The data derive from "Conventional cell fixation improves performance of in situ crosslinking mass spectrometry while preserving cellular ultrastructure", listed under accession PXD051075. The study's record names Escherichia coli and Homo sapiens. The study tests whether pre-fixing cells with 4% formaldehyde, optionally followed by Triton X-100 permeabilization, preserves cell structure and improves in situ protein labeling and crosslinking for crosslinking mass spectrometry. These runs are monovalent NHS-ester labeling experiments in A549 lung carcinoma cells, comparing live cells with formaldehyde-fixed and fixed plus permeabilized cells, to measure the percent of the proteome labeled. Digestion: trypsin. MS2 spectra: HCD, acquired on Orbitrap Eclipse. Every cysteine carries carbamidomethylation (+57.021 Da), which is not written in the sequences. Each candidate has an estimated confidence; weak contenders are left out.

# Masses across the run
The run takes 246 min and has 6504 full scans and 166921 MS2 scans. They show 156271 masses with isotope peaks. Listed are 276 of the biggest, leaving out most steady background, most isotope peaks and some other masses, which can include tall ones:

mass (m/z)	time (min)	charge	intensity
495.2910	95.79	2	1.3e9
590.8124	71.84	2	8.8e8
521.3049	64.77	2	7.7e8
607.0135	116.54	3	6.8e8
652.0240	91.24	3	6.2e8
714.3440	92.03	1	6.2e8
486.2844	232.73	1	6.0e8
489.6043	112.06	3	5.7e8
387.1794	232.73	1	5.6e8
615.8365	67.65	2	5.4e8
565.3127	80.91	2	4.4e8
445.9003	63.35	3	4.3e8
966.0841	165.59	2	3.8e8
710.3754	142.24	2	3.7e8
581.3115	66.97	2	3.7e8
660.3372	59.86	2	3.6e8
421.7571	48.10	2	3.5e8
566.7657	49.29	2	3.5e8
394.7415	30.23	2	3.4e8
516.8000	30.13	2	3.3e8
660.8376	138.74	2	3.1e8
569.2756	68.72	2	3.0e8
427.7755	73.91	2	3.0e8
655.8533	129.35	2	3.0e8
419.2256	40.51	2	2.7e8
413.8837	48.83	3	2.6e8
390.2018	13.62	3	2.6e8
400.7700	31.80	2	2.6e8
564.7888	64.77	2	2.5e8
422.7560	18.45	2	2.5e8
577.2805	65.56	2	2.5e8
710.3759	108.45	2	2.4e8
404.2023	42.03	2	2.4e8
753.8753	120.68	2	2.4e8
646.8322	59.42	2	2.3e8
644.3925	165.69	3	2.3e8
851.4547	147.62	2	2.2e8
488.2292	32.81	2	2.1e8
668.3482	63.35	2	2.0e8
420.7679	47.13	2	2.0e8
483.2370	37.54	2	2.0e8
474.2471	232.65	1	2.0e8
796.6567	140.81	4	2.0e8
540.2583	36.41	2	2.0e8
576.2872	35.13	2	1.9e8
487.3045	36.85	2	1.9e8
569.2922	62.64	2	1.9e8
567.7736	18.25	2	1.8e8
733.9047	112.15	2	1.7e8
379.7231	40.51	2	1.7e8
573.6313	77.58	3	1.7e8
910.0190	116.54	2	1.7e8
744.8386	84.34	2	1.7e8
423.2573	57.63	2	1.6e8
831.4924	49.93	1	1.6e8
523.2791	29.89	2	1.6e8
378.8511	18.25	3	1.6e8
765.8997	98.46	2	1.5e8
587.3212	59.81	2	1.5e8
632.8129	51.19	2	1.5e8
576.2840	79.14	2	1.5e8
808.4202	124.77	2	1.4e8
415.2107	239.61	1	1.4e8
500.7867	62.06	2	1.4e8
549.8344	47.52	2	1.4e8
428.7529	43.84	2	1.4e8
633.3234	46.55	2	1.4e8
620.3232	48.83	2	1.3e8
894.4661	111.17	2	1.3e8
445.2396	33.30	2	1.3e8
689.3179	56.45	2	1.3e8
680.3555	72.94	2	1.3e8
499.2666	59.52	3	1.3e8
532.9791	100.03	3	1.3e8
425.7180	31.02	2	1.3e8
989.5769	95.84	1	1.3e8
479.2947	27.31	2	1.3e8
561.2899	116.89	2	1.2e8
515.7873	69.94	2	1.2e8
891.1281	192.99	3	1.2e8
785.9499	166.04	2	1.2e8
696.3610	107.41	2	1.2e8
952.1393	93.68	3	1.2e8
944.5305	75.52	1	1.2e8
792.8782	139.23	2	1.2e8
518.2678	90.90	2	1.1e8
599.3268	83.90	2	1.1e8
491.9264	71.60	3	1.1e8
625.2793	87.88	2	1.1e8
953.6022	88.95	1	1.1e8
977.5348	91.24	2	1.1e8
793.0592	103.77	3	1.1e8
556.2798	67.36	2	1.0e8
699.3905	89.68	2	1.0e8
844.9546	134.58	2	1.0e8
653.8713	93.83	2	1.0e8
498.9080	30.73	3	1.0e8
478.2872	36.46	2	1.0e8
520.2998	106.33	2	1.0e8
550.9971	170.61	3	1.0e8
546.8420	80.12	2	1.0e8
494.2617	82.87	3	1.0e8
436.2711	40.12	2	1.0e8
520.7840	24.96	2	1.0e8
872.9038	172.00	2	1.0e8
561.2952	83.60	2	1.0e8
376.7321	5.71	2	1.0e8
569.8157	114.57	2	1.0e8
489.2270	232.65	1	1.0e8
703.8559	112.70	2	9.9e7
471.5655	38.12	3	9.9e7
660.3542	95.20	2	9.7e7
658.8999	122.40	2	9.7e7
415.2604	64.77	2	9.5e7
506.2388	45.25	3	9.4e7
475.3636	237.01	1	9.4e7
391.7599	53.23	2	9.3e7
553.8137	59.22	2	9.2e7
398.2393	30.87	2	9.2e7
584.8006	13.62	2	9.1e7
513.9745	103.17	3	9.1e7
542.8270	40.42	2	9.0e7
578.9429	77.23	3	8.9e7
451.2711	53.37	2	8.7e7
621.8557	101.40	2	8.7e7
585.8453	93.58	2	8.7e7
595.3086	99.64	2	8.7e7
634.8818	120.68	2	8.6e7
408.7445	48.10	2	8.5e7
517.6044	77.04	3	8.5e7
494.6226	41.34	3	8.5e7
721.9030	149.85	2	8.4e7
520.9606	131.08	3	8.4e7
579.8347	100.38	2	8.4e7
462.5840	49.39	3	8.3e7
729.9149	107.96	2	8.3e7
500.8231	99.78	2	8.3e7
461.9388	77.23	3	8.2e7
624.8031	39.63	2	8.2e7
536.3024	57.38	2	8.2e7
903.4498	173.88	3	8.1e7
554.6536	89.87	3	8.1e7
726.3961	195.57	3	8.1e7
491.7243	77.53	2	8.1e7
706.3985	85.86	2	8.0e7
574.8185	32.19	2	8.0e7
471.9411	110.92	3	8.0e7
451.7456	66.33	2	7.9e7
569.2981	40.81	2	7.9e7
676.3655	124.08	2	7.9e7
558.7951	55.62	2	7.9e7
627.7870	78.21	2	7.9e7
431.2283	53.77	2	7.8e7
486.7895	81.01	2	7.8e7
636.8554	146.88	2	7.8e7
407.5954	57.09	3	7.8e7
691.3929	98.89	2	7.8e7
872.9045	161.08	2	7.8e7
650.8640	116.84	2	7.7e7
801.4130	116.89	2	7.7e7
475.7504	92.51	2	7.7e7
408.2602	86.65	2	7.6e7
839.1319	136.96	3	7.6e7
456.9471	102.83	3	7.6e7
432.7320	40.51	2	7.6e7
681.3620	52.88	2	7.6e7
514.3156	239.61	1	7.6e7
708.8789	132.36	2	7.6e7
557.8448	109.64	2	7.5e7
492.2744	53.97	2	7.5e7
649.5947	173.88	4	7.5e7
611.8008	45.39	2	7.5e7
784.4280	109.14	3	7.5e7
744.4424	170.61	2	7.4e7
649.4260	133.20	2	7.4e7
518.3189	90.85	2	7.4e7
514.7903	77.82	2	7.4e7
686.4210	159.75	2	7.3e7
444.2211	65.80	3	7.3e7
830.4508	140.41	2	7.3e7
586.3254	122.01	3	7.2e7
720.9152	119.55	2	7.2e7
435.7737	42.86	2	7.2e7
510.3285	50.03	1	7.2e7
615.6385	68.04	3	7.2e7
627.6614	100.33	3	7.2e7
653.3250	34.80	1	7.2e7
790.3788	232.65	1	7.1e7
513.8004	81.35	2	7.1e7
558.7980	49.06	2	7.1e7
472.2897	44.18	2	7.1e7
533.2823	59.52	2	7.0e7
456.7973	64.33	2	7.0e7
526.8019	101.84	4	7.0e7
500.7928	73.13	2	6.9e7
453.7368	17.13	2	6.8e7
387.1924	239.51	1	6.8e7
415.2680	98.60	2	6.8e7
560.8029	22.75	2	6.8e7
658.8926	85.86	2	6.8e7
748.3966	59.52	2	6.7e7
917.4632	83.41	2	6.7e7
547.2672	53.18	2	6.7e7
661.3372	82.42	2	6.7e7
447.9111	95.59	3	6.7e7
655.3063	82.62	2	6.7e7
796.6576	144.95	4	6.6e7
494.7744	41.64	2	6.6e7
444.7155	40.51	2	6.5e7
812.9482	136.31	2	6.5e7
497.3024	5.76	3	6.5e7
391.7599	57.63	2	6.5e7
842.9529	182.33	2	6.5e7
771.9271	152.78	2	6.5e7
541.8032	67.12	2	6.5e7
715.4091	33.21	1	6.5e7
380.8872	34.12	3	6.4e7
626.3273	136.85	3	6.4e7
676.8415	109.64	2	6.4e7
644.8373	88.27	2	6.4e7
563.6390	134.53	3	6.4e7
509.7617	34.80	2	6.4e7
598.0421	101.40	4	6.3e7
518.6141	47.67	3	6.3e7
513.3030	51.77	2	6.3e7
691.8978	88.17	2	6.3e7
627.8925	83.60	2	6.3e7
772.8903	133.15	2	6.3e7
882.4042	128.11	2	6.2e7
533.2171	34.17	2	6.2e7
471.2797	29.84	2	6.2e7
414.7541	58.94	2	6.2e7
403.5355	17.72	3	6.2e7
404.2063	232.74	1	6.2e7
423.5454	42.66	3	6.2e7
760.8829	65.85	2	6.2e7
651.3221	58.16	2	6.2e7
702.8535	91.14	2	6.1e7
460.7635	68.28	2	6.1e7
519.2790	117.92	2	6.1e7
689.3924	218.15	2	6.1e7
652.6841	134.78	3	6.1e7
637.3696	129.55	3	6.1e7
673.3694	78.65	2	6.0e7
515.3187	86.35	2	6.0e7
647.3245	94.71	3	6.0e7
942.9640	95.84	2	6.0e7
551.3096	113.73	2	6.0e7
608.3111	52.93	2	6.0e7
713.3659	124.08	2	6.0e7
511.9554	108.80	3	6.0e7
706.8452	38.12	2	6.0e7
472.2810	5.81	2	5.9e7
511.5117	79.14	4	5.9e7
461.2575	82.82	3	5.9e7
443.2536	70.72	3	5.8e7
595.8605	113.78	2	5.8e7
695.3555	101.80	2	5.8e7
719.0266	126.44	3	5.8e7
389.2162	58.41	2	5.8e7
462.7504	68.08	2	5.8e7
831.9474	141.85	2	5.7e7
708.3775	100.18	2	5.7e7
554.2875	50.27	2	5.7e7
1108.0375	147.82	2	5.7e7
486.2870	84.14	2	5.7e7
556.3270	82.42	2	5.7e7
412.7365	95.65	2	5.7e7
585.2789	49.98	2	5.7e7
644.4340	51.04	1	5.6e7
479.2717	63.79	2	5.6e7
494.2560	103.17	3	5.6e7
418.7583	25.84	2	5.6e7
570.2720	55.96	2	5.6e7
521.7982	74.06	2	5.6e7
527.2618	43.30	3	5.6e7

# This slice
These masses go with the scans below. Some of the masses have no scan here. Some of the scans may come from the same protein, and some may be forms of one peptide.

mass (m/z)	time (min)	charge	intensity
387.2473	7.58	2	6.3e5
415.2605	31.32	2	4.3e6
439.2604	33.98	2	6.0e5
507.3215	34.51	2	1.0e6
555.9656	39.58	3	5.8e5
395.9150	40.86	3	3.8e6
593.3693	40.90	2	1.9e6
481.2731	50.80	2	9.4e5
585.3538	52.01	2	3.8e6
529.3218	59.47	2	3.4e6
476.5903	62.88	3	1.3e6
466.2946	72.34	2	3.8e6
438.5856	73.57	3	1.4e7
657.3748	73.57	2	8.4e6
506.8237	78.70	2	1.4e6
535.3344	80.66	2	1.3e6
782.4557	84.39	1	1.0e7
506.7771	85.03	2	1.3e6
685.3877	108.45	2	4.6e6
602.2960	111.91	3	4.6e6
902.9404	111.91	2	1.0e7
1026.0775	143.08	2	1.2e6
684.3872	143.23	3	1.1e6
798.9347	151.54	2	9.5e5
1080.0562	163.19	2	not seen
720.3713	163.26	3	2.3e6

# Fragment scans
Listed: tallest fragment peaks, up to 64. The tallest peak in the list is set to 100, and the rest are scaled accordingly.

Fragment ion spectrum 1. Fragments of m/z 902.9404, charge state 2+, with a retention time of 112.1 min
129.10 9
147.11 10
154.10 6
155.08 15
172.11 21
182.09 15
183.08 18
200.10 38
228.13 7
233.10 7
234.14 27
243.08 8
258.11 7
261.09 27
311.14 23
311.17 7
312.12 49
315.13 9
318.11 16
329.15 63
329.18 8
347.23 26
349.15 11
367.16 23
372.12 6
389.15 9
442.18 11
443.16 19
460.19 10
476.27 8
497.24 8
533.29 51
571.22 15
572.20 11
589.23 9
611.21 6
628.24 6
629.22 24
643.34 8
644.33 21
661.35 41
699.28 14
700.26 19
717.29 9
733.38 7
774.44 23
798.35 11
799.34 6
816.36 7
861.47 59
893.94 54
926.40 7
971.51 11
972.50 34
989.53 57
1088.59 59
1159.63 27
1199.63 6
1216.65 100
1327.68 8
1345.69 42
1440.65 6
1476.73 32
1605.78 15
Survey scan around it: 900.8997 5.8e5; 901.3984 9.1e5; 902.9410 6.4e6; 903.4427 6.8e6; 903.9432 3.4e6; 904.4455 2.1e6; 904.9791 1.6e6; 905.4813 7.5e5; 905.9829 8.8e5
Annotation:
ion	m/z
y1 +K	147.11
y2 +S	234.14
y3 +L	347.23
y4 +E	476.27
y5 +G	533.29
y6 +Q	661.35
y7 +I	774.44
y8 +S	861.47
y9 +Q	989.53
y10 +V	1088.59
y11 +A	1159.63
y12 +G	1216.65
y13 +E	1345.69
y14 +M	1476.73
y15 +E	1605.78
b2 +QA	200.10
b3 +E	329.15
b4 +M	460.19
b5 +E	589.23
b7 +GA	717.29
b8 +V	816.36
y1-H2O	129.10
y6-H2O	643.34
y6-NH3	644.33
y9-H2O	971.51
y9-NH3	972.50
y12-NH3	1199.63
y13-H2O	1327.68
b2-H2O	182.09
b2-NH3	183.08
b3-H2O	311.14
b3-NH3	312.12
b4-H2O	442.18
b4-NH3	443.16
b5-H2O	571.22
b5-NH3	572.20
b6-H2O	628.24
b6-NH3	629.22
b7-H2O	699.28
b7-NH3	700.26
b8-H2O	798.35
b8-NH3	799.34
b9-H2O	926.40
b14-H2O	1440.65
a2	172.11
p-H2O 2+	893.94
int(VQ)	228.13
int(EM-CO)	233.10
int(EM-H2O)	243.08
int(EGA)	258.11
int(EM)	261.09
int(QSI-H2O)	311.17
int(QGE)	315.13
int(MEG)	318.11
int(QSI)	329.18
int(MEGA)	389.15
Rank 1: QAEMEGAVQSIQGELSK, 99%
Protein: Caveolae-associated protein 1 (CAVIN1, Q6NZI2)

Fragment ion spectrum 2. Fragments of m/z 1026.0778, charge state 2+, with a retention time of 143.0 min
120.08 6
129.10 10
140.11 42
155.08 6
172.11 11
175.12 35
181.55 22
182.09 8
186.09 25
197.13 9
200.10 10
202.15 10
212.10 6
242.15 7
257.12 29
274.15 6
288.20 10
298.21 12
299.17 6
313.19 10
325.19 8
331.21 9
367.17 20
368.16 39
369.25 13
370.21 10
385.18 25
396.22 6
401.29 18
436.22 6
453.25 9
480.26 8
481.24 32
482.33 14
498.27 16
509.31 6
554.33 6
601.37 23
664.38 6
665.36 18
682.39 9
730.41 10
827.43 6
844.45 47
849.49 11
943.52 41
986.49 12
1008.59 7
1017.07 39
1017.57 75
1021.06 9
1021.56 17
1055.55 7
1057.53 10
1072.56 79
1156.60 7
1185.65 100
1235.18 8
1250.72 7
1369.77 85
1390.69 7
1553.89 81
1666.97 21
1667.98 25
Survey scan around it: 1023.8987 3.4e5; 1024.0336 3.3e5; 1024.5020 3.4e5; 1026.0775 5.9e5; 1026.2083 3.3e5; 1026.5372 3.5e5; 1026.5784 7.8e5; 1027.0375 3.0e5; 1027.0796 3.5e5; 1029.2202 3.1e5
Annotation:
ion	m/z
y1 +R	175.12
y2 +L	288.20
y3 +L	401.29
y5 +AE	601.37
y6 +E	730.41
y7 +N	844.45
y8 +V	943.52
y9 +E	1072.56
y10 +L	1185.65
y11 +K[Propionyl]	1369.77
y12 +K[Propionyl]	1553.89
y13 +I	1666.97
b2 +QA	200.10
b3 +G	257.12
b4 +Q	385.18
b5 +I	498.27
b6 +K[Propionyl]	682.39
y7-NH3	827.43
y9-NH3	1055.55
b2-H2O	182.09
b4-H2O	367.17
b4-NH3	368.16
b5-H2O	480.26
b5-NH3	481.24
b6-H2O	664.38
b6-NH3	665.36
b7-NH3	849.49
a2	172.11
p-H2O 2+	1017.07
int(GQ)	186.09
int(QI)	242.15
int(IK[Propionyl])	298.21
int(GQI)	299.17
int(K[Propionyl]K[Propionyl])	369.25
int(AGQI)	370.21
int(IK[Propionyl]K[Propionyl])	482.33
p-H2O 2+ 13C	1017.57
y13 13C	1667.98
Rank 1: QAGQIK[Propionyl]K[Propionyl]LEVNEAELLR, 90%
Protein: Caveolae-associated protein 1 (CAVIN1, Q6NZI2)

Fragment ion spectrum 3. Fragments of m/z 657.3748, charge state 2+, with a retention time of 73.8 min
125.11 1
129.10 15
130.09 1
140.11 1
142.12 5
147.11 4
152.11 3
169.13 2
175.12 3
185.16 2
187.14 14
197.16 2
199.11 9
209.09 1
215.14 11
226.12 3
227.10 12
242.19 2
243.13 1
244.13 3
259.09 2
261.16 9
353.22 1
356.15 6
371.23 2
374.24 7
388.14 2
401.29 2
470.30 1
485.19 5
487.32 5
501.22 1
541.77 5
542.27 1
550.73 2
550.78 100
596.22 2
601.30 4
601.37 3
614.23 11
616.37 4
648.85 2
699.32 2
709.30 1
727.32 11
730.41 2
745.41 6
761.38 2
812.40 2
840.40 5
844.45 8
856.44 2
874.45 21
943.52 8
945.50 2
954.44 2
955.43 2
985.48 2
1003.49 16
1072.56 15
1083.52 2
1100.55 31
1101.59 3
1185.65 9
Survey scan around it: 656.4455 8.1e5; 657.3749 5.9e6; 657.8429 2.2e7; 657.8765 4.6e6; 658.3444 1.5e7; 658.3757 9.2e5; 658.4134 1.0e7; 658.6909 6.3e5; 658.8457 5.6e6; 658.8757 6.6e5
Relative to scan 2, this peptide measures about 737.41 Da lighter. Shared peaks include scan 2's y1, y3, y5, y6, y7, y8, y9 and y10.
Annotation:
ion	m/z
y1 +R	175.12
y3 +LL	401.29
y5 +AE	601.37
y6 +E	730.41
y7 +N	844.45
y8 +V	943.52
y9 +E	1072.56
y10 +L	1185.65
b2 +KL	242.19
b3 +E	371.23
b4 +V	470.30
b3-H2O	353.22
Rank 1: KLEVNEAELLR, 90%
Protein: Caveolae-associated protein 1 (CAVIN1, Q6NZI2)
Another precursor seems to contribute: LTPEEEEILNK [z=2] - y1 147.11, b2 215.14, y2 261.16, y3 374.24, y4 487.32, y5 616.37, b6 699.32, y6 745.41, y7 874.45, y8 1003.49, y9 1100.55

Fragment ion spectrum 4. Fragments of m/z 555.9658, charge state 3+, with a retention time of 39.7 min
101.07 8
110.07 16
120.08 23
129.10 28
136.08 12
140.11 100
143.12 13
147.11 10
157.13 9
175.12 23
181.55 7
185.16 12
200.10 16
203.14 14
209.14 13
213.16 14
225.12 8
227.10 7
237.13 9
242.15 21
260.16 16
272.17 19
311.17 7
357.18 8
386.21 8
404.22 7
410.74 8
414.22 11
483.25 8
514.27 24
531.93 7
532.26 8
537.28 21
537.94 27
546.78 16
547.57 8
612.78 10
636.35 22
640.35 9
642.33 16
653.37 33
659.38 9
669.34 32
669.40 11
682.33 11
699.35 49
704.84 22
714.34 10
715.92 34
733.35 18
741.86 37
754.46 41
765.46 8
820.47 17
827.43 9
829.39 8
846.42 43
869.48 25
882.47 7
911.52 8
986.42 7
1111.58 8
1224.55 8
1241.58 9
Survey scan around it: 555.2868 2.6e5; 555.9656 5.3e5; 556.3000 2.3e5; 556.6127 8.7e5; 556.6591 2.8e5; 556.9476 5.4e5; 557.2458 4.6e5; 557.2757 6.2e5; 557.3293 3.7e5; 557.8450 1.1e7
Annotation:
ion	m/z
y1 +R	175.12
y2 +P	272.17
y3 +N	386.21
y4 +Q	514.27
y5 +Q	642.33
y6 +G	699.35
y7 +F	846.42
b5	537.28
b6 +V	636.35
b7 +K[Propionyl]	820.47
b7 2+	410.74
y6-NH3	682.33
y7-NH3	829.39
a2	143.12
imm Q	101.07
imm H	110.07
imm F	120.08
Rank 1: AVTHQVK[Propionyl]FGQQNPR, 90%
Protein: Zinc finger CCCH domain-containing protein 15 (ZC3H15, Q8WU90)

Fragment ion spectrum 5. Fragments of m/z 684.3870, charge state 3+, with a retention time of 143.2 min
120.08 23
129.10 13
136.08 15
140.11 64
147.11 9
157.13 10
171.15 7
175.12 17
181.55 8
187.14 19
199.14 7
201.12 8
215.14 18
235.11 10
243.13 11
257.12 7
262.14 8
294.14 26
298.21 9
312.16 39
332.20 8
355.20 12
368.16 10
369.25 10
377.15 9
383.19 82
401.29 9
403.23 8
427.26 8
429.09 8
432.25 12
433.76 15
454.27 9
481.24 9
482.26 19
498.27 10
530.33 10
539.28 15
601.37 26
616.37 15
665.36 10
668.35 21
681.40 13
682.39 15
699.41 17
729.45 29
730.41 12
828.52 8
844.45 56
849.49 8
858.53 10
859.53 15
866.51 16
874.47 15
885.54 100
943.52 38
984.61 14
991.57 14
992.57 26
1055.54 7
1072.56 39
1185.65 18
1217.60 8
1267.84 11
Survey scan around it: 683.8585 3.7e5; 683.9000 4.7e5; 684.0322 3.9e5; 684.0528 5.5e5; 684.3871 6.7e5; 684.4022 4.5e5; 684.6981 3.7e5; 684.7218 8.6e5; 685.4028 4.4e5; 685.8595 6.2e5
The same neutral mass as scan 2, at another charge and at about the same time. The peaks in common include scan 2's y1, y3, y5, y6, y7, y8, y9 and y10.
Annotation:
ion	m/z
y1 +R	175.12
y3 +LL	401.29
y4 +E	530.33
y5 +A	601.37
y6 +E	730.41
y7 +N	844.45
y8 +V	943.52
y9 +E	1072.56
y10 +L	1185.65
b3 +QAG	257.12
b5 +QI	498.27
b6 +K[Propionyl]	682.39
b7 +K[Propionyl]	866.51
b7 2+	433.76
y9-NH3	1055.54
b4-NH3	368.16
b5-NH3	481.24
b6-NH3	665.36
b7-NH3	849.49
int(K[Propionyl]LE)	427.26
Rank 1: QAGQIK[Propionyl]K[Propionyl]LEVNEAELLR, 90%
Protein: Caveolae-associated protein 1 (CAVIN1, Q6NZI2)

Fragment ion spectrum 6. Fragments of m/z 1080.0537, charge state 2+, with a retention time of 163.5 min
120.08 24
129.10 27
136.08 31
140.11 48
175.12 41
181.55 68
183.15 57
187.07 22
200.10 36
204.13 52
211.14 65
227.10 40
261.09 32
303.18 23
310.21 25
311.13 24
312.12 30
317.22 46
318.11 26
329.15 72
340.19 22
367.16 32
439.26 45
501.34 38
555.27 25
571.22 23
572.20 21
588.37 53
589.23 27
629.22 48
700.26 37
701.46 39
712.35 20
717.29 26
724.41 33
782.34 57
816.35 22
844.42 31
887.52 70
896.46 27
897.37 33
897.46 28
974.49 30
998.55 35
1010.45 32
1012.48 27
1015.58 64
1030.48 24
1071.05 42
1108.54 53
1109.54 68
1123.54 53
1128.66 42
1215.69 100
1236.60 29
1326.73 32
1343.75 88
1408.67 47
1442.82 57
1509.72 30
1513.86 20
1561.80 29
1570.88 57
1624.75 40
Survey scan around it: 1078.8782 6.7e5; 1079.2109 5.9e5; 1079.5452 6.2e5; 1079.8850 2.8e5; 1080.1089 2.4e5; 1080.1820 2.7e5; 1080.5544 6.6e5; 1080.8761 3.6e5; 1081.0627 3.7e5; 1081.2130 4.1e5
Compared with scan 1, the neutral mass is about 354.23 Da heavier. Recurring here: scan 1's b2, b3, b5, b7 and b8. Moved by the same mass: scan 1's y1 to 501.34 (y4 here), y2 to 588.37 (y5 here), y3 to 701.46 (y6 here), y5 to 887.52 (y8 here), y6 to 1015.58 (y9 here).
Annotation:
ion	m/z
y2 +GK	204.13
y3 +L	317.22
y4 +K[Propionyl]	501.34
y5 +S	588.37
y6 +L	701.46
y8 +GE	887.52
y9 +Q	1015.58
y10 +I	1128.66
y11 +S	1215.69
y12 +Q	1343.75
y13 +V	1442.82
y14 +A	1513.86
y15 +G	1570.88
b2 +QA	200.10
b3 +E	329.15
b5 +ME	589.23
b7 +GA	717.29
b8 +V	816.35
y1-H2O	129.10
y9-NH3	998.55
y12-NH3	1326.73
b3-H2O	311.13
b3-NH3	312.12
b5-H2O	571.22
b5-NH3	572.20
b6-NH3	629.22
b7-NH3	700.26
p-H2O 2+	1071.05
int(EG)	187.07
int(EM)	261.09
int(MEG)	318.11
Rank 1: QAEMEGAVQSIQGELSK[Propionyl]LGK, 90%
Protein: Caveolae-associated protein 1 (CAVIN1, Q6NZI2)

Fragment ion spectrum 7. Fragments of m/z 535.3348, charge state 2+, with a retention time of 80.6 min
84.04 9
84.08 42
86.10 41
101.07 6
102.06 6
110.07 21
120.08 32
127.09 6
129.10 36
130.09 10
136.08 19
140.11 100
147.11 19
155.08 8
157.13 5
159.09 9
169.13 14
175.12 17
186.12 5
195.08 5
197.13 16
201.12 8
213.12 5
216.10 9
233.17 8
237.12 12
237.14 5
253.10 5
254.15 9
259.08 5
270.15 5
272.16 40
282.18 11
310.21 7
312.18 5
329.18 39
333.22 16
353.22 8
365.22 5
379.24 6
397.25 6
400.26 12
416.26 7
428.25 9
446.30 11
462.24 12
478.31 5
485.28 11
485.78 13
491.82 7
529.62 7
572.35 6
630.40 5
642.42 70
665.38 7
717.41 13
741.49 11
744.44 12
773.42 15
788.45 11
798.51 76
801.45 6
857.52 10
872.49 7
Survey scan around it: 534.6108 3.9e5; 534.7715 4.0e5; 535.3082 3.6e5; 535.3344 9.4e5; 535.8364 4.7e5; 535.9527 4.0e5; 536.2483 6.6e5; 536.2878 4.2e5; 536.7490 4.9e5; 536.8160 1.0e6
Annotation:
ion	m/z
y1 +K	147.11
y3 +SV	333.22
y4 +I	446.30
y6 +PV	642.42
y7 +V	741.49
y8 +G	798.51
y9 2+ +K[Propionyl]	491.82
b2 +SK[Propionyl]	272.16
b3 +G	329.18
b4 +V	428.25
y1-H2O	129.10
y1-NH3	130.09
b2-H2O	254.15
a4	400.26
int(PVI)	310.21
int(GVPV)	353.22
int(PVIS)	397.25
imm K-NH3	84.08
imm L/I	86.10
Rank 1: SK[Propionyl]GVPVISVK, 90%
Protein: Scaffold attachment factor B1 (SAFB, Q15424)

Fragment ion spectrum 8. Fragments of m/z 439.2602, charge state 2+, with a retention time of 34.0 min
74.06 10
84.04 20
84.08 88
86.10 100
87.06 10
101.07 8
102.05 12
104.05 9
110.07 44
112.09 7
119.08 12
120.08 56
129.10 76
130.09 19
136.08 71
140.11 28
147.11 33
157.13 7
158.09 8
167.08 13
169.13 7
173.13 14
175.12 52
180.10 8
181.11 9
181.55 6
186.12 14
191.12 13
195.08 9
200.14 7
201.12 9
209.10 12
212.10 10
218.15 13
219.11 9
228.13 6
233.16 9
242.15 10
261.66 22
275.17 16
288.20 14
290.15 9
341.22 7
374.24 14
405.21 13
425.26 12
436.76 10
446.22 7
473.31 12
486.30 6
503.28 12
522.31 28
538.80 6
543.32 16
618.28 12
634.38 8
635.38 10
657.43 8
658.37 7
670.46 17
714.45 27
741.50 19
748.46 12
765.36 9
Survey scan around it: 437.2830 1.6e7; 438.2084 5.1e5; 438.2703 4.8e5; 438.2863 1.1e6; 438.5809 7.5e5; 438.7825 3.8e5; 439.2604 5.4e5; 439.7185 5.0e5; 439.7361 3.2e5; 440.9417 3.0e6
Annotation:
ion	m/z
y1 +K	147.11
y2 +A	218.15
y3 +G	275.17
y4 +V	374.24
y5 +V	473.31
y6 +K[Propionyl]	657.43
y7 +G	714.45
b3 +YGK[Propionyl]	405.21
y1-H2O	129.10
y1-NH3	130.09
y2-H2O	200.14
y2-NH3	201.12
imm K-NH3	84.08
imm Y	136.08
Rank 1: YGK[Propionyl]VVGAK, 90%
Protein: Scaffold attachment factor B1 (SAFB, Q15424) (or a close relative)

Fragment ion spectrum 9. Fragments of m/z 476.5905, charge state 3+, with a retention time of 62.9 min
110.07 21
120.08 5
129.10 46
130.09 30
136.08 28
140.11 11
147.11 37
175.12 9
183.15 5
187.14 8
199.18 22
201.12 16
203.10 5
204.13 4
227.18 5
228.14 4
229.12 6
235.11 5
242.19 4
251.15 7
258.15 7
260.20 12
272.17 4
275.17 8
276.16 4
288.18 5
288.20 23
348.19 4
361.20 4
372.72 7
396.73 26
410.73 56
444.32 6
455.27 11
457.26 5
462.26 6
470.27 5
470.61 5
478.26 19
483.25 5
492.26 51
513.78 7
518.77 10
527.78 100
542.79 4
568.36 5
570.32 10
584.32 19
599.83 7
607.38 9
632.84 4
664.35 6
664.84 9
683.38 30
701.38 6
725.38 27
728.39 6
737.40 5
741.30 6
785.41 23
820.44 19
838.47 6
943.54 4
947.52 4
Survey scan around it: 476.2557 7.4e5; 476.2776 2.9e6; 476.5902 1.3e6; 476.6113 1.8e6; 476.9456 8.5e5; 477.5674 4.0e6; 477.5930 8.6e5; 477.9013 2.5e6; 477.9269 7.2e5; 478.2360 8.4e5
Annotation:
ion	m/z
y1 +K	147.11
y2 +E	276.16
y4 +SV	462.26
y8	947.52
y9 2+ +H	542.79
y1-H2O	129.10
y1-NH3	130.09
y2-H2O	258.15
a2	203.10
imm H	110.07
Rank 1: TELHGK[Propionyl]MISVEK, 65%
Protein: Scaffold attachment factor B1 (SAFB, Q15424), if the peptide is right

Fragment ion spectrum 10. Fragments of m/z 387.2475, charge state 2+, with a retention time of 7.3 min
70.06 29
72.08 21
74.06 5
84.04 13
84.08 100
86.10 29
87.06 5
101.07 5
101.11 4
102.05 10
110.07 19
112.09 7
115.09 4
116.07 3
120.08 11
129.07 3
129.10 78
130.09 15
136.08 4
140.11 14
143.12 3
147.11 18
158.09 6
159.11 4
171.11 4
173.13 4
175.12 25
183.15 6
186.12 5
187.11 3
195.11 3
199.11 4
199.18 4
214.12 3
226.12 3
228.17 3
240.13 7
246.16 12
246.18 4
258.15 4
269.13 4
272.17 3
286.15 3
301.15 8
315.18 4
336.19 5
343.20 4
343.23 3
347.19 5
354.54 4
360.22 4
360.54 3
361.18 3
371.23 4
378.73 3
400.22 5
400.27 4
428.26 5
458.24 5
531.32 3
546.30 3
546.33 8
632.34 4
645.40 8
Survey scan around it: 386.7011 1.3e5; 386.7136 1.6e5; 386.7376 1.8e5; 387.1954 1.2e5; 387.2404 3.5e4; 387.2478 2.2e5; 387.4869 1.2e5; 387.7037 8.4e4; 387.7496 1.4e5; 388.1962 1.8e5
Annotation:
ion	m/z
y1 +K	147.11
y2 +V	246.18
y3 +N	360.22
y5 +SV	546.33
y6 +V	645.40
b2 +KV	228.17
y1-H2O	129.10
y1-NH3	130.09
y3-NH3	343.20
a1	101.11
p-NH3 2+	378.73
imm V	72.08
imm K-NH3	84.08
imm N	87.06
Rank 1: KVSVNVK, 98%
Protein: Caveolae-associated protein 1 (CAVIN1, Q6NZI2)

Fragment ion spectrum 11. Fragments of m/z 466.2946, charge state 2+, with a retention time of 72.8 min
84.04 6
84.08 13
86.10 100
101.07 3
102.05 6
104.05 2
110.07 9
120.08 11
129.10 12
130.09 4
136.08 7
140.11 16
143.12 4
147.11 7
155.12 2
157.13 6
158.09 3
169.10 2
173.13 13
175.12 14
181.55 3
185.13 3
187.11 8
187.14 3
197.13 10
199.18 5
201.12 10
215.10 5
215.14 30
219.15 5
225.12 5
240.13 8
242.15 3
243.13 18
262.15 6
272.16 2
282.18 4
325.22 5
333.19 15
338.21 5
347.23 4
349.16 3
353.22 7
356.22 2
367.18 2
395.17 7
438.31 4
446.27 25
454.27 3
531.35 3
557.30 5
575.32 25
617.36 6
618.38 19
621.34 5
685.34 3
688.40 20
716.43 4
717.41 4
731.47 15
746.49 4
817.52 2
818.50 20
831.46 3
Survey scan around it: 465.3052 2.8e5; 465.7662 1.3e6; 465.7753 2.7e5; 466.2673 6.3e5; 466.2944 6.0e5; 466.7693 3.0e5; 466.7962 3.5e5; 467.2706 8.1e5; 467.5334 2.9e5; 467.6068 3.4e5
Annotation:
ion	m/z
y1 +K	147.11
y3 +SL	347.23
y4 +K[Propionyl]	531.35
y5 +S	618.38
y6 +I	731.47
y7 +S	818.50
b2 +LS	201.12
y1-H2O	129.10
y1-NH3	130.09
a2	173.13
imm K-NH3	84.08
imm L/I	86.10
Rank 1: LSISK[Propionyl]SLK, 90%
Protein: Caveolae-associated protein 1 (CAVIN1, Q6NZI2)

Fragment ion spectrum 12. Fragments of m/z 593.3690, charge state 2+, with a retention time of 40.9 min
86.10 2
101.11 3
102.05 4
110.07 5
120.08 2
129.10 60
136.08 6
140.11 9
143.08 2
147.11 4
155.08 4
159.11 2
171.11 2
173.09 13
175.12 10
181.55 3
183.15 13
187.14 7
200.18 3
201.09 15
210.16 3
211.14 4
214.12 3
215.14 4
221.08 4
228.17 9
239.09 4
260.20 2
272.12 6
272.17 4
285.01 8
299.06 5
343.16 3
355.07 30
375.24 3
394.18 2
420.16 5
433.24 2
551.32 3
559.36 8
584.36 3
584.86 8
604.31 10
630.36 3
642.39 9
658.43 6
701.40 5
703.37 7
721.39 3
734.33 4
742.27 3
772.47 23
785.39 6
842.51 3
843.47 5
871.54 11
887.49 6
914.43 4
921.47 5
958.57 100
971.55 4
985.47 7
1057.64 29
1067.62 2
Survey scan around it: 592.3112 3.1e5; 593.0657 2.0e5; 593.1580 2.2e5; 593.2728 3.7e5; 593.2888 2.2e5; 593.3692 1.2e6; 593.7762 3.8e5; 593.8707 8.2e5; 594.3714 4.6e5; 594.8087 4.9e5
Relative to scan 10, this peptide measures about 412.24 Da heavier. Recurring here: scan 10's b2. Shifted by that mass: that scan's y1 to 559.36 (y4 here), y2 to 658.43 (y5 here), y3 to 772.47 (y6 here), y5 to 958.57 (y8 here), y6 to 1057.64 (y9 here).
Annotation:
ion	m/z
y1 +R	175.12
y3 +TV	375.24
y4 +K[Propionyl]	559.36
y5 +V	658.43
y6 +N	772.47
y7 +V	871.54
y8 +S	958.57
y9 +V	1057.64
b2 +KV	228.17
b2-H2O	210.16
b2-NH3	211.14
a1	101.11
a2	200.18
p-H2O 2+	584.36
p-NH3 2+	584.86
int(VN)	214.12
Rank 1: KVSVNVK[Propionyl]TVR, 90%
Protein: Caveolae-associated protein 1 (CAVIN1, Q6NZI2)

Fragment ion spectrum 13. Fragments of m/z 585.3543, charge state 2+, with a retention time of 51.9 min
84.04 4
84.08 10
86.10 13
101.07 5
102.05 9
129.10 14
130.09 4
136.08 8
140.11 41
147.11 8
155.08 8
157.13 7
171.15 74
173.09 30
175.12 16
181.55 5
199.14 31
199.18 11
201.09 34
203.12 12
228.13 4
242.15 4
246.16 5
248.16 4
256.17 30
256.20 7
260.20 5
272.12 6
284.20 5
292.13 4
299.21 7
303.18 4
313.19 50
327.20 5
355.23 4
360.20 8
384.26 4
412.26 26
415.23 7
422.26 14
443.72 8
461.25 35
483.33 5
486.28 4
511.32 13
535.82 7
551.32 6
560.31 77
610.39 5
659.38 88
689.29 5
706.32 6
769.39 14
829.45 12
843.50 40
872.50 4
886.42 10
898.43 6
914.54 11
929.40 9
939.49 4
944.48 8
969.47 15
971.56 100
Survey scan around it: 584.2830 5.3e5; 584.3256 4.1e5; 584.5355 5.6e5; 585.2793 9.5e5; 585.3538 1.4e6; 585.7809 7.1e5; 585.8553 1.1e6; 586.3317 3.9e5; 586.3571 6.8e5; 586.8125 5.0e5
Annotation:
ion	m/z
y1 +R	175.12
y2 +A	246.16
y3 +N	360.20
y4 +T	461.25
y5 +V	560.31
y6 +V	659.38
y7 +K[Propionyl]	843.50
y7 2+	422.26
y8 +A	914.54
y9 +G	971.56
y9 2+	486.28
y10 2+ +V	535.82
b2 +VV	199.14
b3 +G	256.17
b4 +A	327.20
b5 +K[Propionyl]	511.32
b6 +V	610.39
b7 2+ +V	355.23
a2	171.15
a4	299.21
a5	483.33
int(VGA)	228.13
int(K[Propionyl]V-CO)	256.20
int(K[Propionyl]V)	284.20
int(GAK[Propionyl])	313.19
int(VGAK[Propionyl])	412.26
Rank 1: VVGAK[Propionyl]VVTNAR, 90%
Protein: Scaffold attachment factor B1 (SAFB, Q15424) (or a close relative)

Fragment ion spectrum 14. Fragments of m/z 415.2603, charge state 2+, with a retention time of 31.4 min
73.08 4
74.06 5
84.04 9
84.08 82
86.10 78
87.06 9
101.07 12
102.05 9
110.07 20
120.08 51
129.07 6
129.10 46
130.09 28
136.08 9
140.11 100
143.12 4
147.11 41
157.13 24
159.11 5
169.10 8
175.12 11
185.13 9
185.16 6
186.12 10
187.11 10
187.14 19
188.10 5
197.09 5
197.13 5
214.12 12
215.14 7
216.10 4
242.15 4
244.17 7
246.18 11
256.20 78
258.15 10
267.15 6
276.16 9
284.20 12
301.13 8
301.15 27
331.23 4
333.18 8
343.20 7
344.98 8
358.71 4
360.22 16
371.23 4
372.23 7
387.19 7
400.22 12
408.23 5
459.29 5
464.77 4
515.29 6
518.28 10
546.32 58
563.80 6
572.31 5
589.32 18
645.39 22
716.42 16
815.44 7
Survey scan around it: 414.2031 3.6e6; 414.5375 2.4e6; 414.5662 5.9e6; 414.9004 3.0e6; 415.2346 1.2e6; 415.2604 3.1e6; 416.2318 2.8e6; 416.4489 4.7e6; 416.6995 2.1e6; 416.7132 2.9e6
Compared with scan 10, the neutral mass is about 56.03 Da heavier. Shared peaks include scan 10's y1, y2, y3, y5 and y6. Moved by the same mass: scan 10's b2 to 284.20.
Annotation:
ion	m/z
y1 +K	147.11
y2 +V	246.18
y3 +N	360.22
y4 +V	459.29
y5 +S	546.32
y6 +V	645.39
b2 +K[Propionyl]V	284.20
b3 +S	371.23
y1-H2O	129.10
y1-NH3	130.09
y3-NH3	343.20
a1	157.13
a2	256.20
int(SVN)	301.15
int(VSVN)	400.22
imm K-NH3	84.08
imm N	87.06
Rank 1: K[Propionyl]VSVNVK, 80%; [Propionyl]-KVSVNVK, 10%
Protein: Caveolae-associated protein 1 (CAVIN1, Q6NZI2)

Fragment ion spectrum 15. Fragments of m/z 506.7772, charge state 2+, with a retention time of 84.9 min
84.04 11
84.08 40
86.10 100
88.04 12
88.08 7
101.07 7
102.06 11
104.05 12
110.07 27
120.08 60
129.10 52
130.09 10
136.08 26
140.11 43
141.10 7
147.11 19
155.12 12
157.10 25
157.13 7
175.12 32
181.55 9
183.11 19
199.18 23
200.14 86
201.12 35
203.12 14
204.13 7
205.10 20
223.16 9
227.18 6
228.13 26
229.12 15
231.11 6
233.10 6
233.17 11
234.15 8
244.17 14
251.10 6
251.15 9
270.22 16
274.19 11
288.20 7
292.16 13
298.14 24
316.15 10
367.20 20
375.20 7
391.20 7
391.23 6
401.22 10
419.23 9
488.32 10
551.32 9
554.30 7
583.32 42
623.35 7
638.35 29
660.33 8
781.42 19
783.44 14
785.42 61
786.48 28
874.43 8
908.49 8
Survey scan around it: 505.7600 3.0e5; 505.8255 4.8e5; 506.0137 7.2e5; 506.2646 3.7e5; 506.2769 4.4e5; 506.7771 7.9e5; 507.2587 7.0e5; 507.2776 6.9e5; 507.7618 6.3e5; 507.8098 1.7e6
Annotation:
ion	m/z
y1 +K	147.11
y2 +G	204.13
y3 +Y	367.20
y4 +K[Propionyl]	551.32
y5 +S	638.35
y6 +F	785.42
b2 +NL	228.13
b3 +F	375.20
y1-H2O	129.10
y1-NH3	130.09
a2	200.14
int(FSK[Propionyl]-H2O)	401.22
int(FSK[Propionyl])	419.23
imm K-NH3	84.08
imm L/I	86.10
imm F	120.08
imm Y	136.08
Rank 1: NLFSK[Propionyl]YGK, 90%
Protein: Scaffold attachment factor B1 (SAFB, Q15424) (or a close relative)

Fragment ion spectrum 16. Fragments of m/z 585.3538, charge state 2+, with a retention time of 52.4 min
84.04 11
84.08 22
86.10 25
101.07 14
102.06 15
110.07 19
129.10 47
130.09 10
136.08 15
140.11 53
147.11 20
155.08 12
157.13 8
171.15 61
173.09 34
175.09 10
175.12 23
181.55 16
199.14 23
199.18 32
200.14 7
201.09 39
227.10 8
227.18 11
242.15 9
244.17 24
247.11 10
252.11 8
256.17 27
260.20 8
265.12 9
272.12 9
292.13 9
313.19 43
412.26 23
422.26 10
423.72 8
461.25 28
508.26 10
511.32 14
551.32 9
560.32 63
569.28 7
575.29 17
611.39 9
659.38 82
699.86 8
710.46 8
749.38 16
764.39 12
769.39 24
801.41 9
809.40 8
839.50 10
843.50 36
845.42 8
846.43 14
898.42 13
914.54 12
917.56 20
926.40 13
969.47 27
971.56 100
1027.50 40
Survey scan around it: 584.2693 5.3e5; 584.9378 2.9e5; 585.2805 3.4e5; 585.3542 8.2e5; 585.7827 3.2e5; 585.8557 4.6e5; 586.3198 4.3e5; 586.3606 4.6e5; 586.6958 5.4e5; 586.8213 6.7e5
Same precursor as scan 13. Shared peaks include scan 13's y1, y4, y5, y6, y7, y7 2+, y8 and y9.
Annotation:
ion	m/z
y1 +R	175.12
y4 +TNA	461.25
y5 +V	560.32
y6 +V	659.38
y7 +K[Propionyl]	843.50
y7 2+	422.26
y8 +A	914.54
y9 +G	971.56
b2 +VV	199.14
b3 +G	256.17
b5 +AK[Propionyl]	511.32
a2	171.15
int(GAK[Propionyl])	313.19
int(VGAK[Propionyl])	412.26
Rank 1: VVGAK[Propionyl]VVTNAR, 90%
Protein: Scaffold attachment factor B1 (SAFB, Q15424) (or a close relative)

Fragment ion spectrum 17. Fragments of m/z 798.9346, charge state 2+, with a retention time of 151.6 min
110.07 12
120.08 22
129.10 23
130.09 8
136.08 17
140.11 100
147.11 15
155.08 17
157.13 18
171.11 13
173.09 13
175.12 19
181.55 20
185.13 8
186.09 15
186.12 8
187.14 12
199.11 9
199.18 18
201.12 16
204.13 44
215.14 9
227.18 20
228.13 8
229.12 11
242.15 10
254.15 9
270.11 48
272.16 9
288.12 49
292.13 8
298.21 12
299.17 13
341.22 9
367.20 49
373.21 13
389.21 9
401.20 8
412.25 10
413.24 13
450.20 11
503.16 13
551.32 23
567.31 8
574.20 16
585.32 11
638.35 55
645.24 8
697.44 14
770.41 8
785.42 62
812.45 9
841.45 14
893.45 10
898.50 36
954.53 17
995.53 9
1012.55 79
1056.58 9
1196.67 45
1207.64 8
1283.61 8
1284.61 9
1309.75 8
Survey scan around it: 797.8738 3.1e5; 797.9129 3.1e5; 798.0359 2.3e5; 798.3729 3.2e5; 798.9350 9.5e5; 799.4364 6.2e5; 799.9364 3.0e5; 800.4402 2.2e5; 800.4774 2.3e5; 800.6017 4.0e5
Against scan 15, this peptide measures about 584.31 Da heavier. Recurring here: scan 15's y1, y2, y3, y4, y5 and y6. Shifted by that mass: that scan's b2 to 812.45 (b7 here).
Annotation:
ion	m/z
y1 +K	147.11
y2 +G	204.13
y3 +Y	367.20
y4 +K[Propionyl]	551.32
y5 +S	638.35
y6 +F	785.42
y7 +L	898.50
y8 +N	1012.55
y9 +K[Propionyl]	1196.67
y10 +L	1309.75
b2 +AT	173.09
b3 +D	288.12
b4 +L	401.20
b5 +K[Propionyl]	585.32
b7 +NL	812.45
y1-H2O	129.10
y1-NH3	130.09
y2-H2O	186.12
y8-NH3	995.53
b2-H2O	155.08
b3-H2O	270.11
b5-H2O	567.31
a4	373.21
int(DL-CO)	201.12
int(NL)	228.13
int(DL)	229.12
int(SK[Propionyl]-H2O)	254.15
int(SK[Propionyl])	272.16
int(LK[Propionyl])	298.21
int(K[Propionyl]N)	299.17
int(LK[Propionyl]N)	412.25
int(DLK[Propionyl])	413.24
imm F	120.08
imm Y	136.08
Rank 1: ATDLK[Propionyl]NLFSK[Propionyl]YGK, 90%
Protein: Scaffold attachment factor B1 (SAFB, Q15424) (or a close relative)

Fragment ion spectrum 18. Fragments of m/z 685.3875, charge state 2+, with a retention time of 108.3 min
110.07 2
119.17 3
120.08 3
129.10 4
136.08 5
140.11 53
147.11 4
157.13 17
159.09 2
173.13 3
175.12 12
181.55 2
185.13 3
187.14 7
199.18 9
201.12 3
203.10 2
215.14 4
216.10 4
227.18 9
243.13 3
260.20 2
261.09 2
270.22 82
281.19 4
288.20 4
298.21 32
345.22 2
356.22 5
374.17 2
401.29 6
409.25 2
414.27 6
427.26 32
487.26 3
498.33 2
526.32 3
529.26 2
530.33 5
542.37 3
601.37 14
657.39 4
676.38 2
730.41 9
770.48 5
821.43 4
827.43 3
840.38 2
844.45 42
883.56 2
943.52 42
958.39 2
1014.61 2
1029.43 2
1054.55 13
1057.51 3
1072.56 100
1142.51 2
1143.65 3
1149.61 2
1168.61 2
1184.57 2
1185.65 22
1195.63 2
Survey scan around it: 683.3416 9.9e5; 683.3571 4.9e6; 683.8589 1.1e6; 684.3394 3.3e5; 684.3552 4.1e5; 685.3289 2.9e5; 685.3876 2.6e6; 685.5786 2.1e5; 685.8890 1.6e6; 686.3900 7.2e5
Compared with scan 3, this peptide measures about 56.03 Da heavier. Recurring here: that scan's y1, y3, y5, y6, y7, y8, y9 and y10. Shifted by that mass: that scan's b2 to 298.21, b3 to 427.26, b4 to 526.32.
Annotation:
ion	m/z
y1 +R	175.12
y2 +L	288.20
y3 +L	401.29
y4 +E	530.33
y5 +A	601.37
y6 +E	730.41
y7 +N	844.45
y8 +V	943.52
y9 +E	1072.56
y10 +L	1185.65
b2 +K[Propionyl]L	298.21
b3 +E	427.26
b4 +V	526.32
y7-NH3	827.43
y9-H2O	1054.55
b2-NH3	281.19
b3-H2O	409.25
a1	157.13
a2	270.22
a4	498.33
p-H2O 2+	676.38
int(LL-CO)	199.18
int(LE-CO)	215.14
int(LL)	227.18
int(LE)	243.13
int(ELL)	356.22
Rank 1: K[Propionyl]LEVNEAELLR, 90%
Protein: Caveolae-associated protein 1 (CAVIN1, Q6NZI2)

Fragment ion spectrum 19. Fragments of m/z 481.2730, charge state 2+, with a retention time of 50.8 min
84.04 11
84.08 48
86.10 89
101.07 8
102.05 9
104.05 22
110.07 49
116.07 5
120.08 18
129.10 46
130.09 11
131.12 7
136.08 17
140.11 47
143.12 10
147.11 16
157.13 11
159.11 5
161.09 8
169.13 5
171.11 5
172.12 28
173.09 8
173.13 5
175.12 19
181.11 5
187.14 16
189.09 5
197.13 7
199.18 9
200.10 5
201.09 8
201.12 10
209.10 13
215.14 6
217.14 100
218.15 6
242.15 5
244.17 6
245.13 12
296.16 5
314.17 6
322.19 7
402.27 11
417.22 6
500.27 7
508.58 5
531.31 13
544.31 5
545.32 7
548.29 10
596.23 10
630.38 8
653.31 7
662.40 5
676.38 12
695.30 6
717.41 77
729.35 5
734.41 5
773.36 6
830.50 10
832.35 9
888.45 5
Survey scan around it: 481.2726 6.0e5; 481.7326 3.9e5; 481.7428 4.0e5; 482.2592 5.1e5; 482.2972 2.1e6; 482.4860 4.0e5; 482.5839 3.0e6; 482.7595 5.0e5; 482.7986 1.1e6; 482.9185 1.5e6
Annotation:
ion	m/z
y1 +K	147.11
y2 +A	218.15
y3 +K[Propionyl]	402.27
y4 +E	531.31
y5 +V	630.38
y6 +S	717.41
y7 +I	830.50
b2 +MI	245.13
y1-H2O	129.10
y1-NH3	130.09
y2-NH3	201.12
a2	217.14
int(SVEK[Propionyl])	500.27
imm E-H2O	84.04
imm K-NH3	84.08
imm L/I	86.10
imm E	102.05
imm M	104.05
Rank 1: MISVEK[Propionyl]AK, 90%
Protein: Scaffold attachment factor B1 (SAFB, Q15424) (or a close relative)

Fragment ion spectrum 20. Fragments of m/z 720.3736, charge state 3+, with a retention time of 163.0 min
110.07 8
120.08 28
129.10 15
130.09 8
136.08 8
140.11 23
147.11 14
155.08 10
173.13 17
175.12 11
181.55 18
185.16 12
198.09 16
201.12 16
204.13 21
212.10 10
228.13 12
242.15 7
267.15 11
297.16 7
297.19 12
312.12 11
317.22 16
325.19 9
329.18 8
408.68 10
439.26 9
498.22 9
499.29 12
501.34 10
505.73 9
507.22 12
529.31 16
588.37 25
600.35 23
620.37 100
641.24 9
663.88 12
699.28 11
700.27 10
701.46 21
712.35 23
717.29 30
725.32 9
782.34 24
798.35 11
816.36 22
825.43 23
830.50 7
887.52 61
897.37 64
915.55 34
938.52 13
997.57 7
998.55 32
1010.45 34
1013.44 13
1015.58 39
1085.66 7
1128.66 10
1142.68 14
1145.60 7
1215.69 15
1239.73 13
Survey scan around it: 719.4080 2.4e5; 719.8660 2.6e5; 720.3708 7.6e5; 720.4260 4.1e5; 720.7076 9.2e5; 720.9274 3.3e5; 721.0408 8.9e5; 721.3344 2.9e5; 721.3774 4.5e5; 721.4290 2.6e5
Same neutral mass as scan 6, at another charge. Shared peaks include scan 6's y3, y4, y5, y6, y8, y9, y10 and y11.
Annotation:
ion	m/z
y1 +K	147.11
y2 +G	204.13
y3 +L	317.22
y4 +K[Propionyl]	501.34
y5 +S	588.37
y6 +L	701.46
y7 +E	830.50
y8 +G	887.52
y9 +Q	1015.58
y10 +I	1128.66
y11 +S	1215.69
b7	717.29
b8 +V	816.36
y1-H2O	129.10
y1-NH3	130.09
y9-H2O	997.57
y9-NH3	998.55
y9-H2O 2+	499.29
b3-NH3	312.12
b7-H2O	699.28
b7-NH3	700.27
b8-H2O	798.35
b10-H2O	1013.44
int(GAV)	228.13
int(QSI)	329.18
Rank 1: QAEMEGAVQSIQGELSK[Propionyl]LGK, 90%
Protein: Caveolae-associated protein 1 (CAVIN1, Q6NZI2)

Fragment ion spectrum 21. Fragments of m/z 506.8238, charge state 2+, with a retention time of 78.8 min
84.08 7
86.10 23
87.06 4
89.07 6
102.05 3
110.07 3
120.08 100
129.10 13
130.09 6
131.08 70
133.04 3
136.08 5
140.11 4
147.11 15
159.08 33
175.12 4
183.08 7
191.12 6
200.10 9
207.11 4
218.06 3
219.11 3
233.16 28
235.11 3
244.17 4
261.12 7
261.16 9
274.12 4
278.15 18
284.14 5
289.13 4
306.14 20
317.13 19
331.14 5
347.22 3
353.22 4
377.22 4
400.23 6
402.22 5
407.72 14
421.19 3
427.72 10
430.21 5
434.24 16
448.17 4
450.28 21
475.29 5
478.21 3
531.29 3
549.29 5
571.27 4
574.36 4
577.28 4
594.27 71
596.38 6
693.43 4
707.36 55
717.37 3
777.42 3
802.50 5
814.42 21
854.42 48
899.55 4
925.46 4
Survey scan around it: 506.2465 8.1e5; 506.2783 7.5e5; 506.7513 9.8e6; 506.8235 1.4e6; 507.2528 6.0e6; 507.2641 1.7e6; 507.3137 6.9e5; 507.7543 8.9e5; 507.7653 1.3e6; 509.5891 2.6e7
Annotation:
ion	m/z
y1 +K	147.11
y7	802.50
y8 +P	899.55
y8 2+	450.28
y1-H2O	129.10
y1-NH3	130.09
imm K-NH3	84.08
imm L/I	86.10
Rank 1: LPAK[Propionyl]LSISK, 30%
Protein: Caveolae-associated protein 1 (CAVIN1, Q6NZI2), if the peptide is right

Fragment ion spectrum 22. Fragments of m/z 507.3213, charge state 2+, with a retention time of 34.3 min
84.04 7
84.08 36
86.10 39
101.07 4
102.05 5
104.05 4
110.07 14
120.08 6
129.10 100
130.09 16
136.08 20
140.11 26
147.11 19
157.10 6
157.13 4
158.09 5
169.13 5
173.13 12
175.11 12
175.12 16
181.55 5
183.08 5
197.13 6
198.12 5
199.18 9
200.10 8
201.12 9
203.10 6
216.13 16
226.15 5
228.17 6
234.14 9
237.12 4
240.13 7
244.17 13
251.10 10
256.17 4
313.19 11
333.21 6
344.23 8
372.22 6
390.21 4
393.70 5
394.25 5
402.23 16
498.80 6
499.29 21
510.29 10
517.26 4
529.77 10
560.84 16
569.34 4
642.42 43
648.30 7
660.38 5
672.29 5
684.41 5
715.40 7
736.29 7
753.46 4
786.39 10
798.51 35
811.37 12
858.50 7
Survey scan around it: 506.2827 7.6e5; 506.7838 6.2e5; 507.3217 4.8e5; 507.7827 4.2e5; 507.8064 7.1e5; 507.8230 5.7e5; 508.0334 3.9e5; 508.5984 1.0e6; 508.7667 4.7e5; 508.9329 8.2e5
Relative to scan 7, the neutral mass is about 56.03 Da lighter. Shared peaks include that scan's y1, y3, y6 and y8. Shifted by that mass: that scan's b2 to 216.13, b4 to 372.22.
Annotation:
ion	m/z
y1 +K	147.11
y3 +SV	333.21
y6 +PVI	642.42
y8 +GV	798.51
b2 +SK	216.13
b4 +GV	372.22
y1-H2O	129.10
y1-NH3	130.09
y2-H2O	228.17
b2-H2O	198.12
a4	344.23
imm K-NH3	84.08
imm L/I	86.10
Rank 1: SKGVPVISVK, 90%
Protein: Scaffold attachment factor B1 (SAFB, Q15424)

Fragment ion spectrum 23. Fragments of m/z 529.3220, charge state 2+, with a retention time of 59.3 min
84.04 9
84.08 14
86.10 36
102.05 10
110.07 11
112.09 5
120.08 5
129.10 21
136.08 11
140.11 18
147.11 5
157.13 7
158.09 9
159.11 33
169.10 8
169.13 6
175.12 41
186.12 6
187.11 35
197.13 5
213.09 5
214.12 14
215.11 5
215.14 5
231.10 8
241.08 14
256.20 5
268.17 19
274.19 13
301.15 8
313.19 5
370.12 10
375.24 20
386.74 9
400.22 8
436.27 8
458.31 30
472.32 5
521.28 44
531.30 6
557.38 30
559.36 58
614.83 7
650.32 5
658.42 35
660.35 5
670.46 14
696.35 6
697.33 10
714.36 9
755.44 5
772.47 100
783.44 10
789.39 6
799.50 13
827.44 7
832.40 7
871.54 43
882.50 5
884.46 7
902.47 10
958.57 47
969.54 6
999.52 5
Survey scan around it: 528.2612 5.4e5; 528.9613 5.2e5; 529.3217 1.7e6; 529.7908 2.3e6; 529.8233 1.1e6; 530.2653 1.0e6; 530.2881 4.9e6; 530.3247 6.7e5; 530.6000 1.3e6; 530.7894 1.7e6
Compared with scan 12, the neutral mass is about 128.09 Da lighter. The peaks in common include that scan's y1, y3, y4, y5, y6, y7 and y8.
Annotation:
ion	m/z
y1 +R	175.12
y2 +V	274.19
y3 +T	375.24
y4 +K[Propionyl]	559.36
y5 +V	658.42
y6 +N	772.47
y6 2+	386.74
y7 +V	871.54
y7 2+	436.27
y8 +S	958.57
b2 +VS	187.11
b4 +VN	400.22
y1-NH3	158.09
y6-NH3	755.44
b2-H2O	169.10
b3-H2O	268.17
a2	159.11
int(VN-CO)	186.12
int(VN)	214.12
int(SVN)	301.15
int(VNV)	313.19
imm R-NH3	112.09
Rank 1: VSVNVK[Propionyl]TVR, 90%
Protein: Caveolae-associated protein 1 (CAVIN1, Q6NZI2)

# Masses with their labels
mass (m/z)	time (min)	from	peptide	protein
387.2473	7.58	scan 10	KVSVNVK	CAVIN1
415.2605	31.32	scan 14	K[Propionyl]VSVNVK (site uncertain)	CAVIN1
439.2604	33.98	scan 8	YGK[Propionyl]VVGAK	SAFB (or a close relative)
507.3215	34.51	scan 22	SKGVPVISVK	SAFB
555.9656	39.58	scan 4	AVTHQVK[Propionyl]FGQQNPR	ZC3H15
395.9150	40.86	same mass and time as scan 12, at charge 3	KVSVNVK[Propionyl]TVR	CAVIN1
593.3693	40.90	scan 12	KVSVNVK[Propionyl]TVR	CAVIN1
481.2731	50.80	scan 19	MISVEK[Propionyl]AK	SAFB (or a close relative)
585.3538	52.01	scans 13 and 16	VVGAK[Propionyl]VVTNAR	SAFB (or a close relative)
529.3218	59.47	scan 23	VSVNVK[Propionyl]TVR	CAVIN1
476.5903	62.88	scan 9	TELHGK[Propionyl]MISVEK (uncertain)	SAFB, if the peptide is right
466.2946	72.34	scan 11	LSISK[Propionyl]SLK	CAVIN1
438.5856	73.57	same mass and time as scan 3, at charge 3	KLEVNEAELLR	CAVIN1
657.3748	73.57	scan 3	KLEVNEAELLR	CAVIN1
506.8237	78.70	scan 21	LPAK[Propionyl]LSISK (only a guess)	CAVIN1, if the peptide is right
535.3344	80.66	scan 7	SK[Propionyl]GVPVISVK	SAFB
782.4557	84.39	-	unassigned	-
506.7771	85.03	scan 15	NLFSK[Propionyl]YGK	SAFB (or a close relative)
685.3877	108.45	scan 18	K[Propionyl]LEVNEAELLR	CAVIN1
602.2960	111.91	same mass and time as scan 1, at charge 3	QAEMEGAVQSIQGELSK	CAVIN1
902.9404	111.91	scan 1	QAEMEGAVQSIQGELSK	CAVIN1
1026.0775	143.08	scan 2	QAGQIK[Propionyl]K[Propionyl]LEVNEAELLR	CAVIN1
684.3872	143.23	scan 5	QAGQIK[Propionyl]K[Propionyl]LEVNEAELLR	CAVIN1
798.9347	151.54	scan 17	ATDLK[Propionyl]NLFSK[Propionyl]YGK	SAFB (or a close relative)
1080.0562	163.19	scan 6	QAEMEGAVQSIQGELSK[Propionyl]LGK	CAVIN1
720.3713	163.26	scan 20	QAEMEGAVQSIQGELSK[Propionyl]LGK	CAVIN1

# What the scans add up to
- Scans 1, 2, 3, 5, 6, 10, 11, 12, 14, 18, 20 and 23: 8 peptides of Caveolae-associated protein 1 (CAVIN1, Q6NZI2). These scans cover residues 79-98, 116-125, 131-147 and 166-173 of its 390 residues. Scan 21 may belong here too.
- Scans 7, 8, 13, 15, 16, 17, 19 and 22: 6 peptides of Scaffold attachment factor B1 (SAFB, Q15424). These scans cover residues 419-442, 476-483 and 569-578 of its 915 residues. 5 of the peptides could also come from a close relative. Scan 9 may belong here too.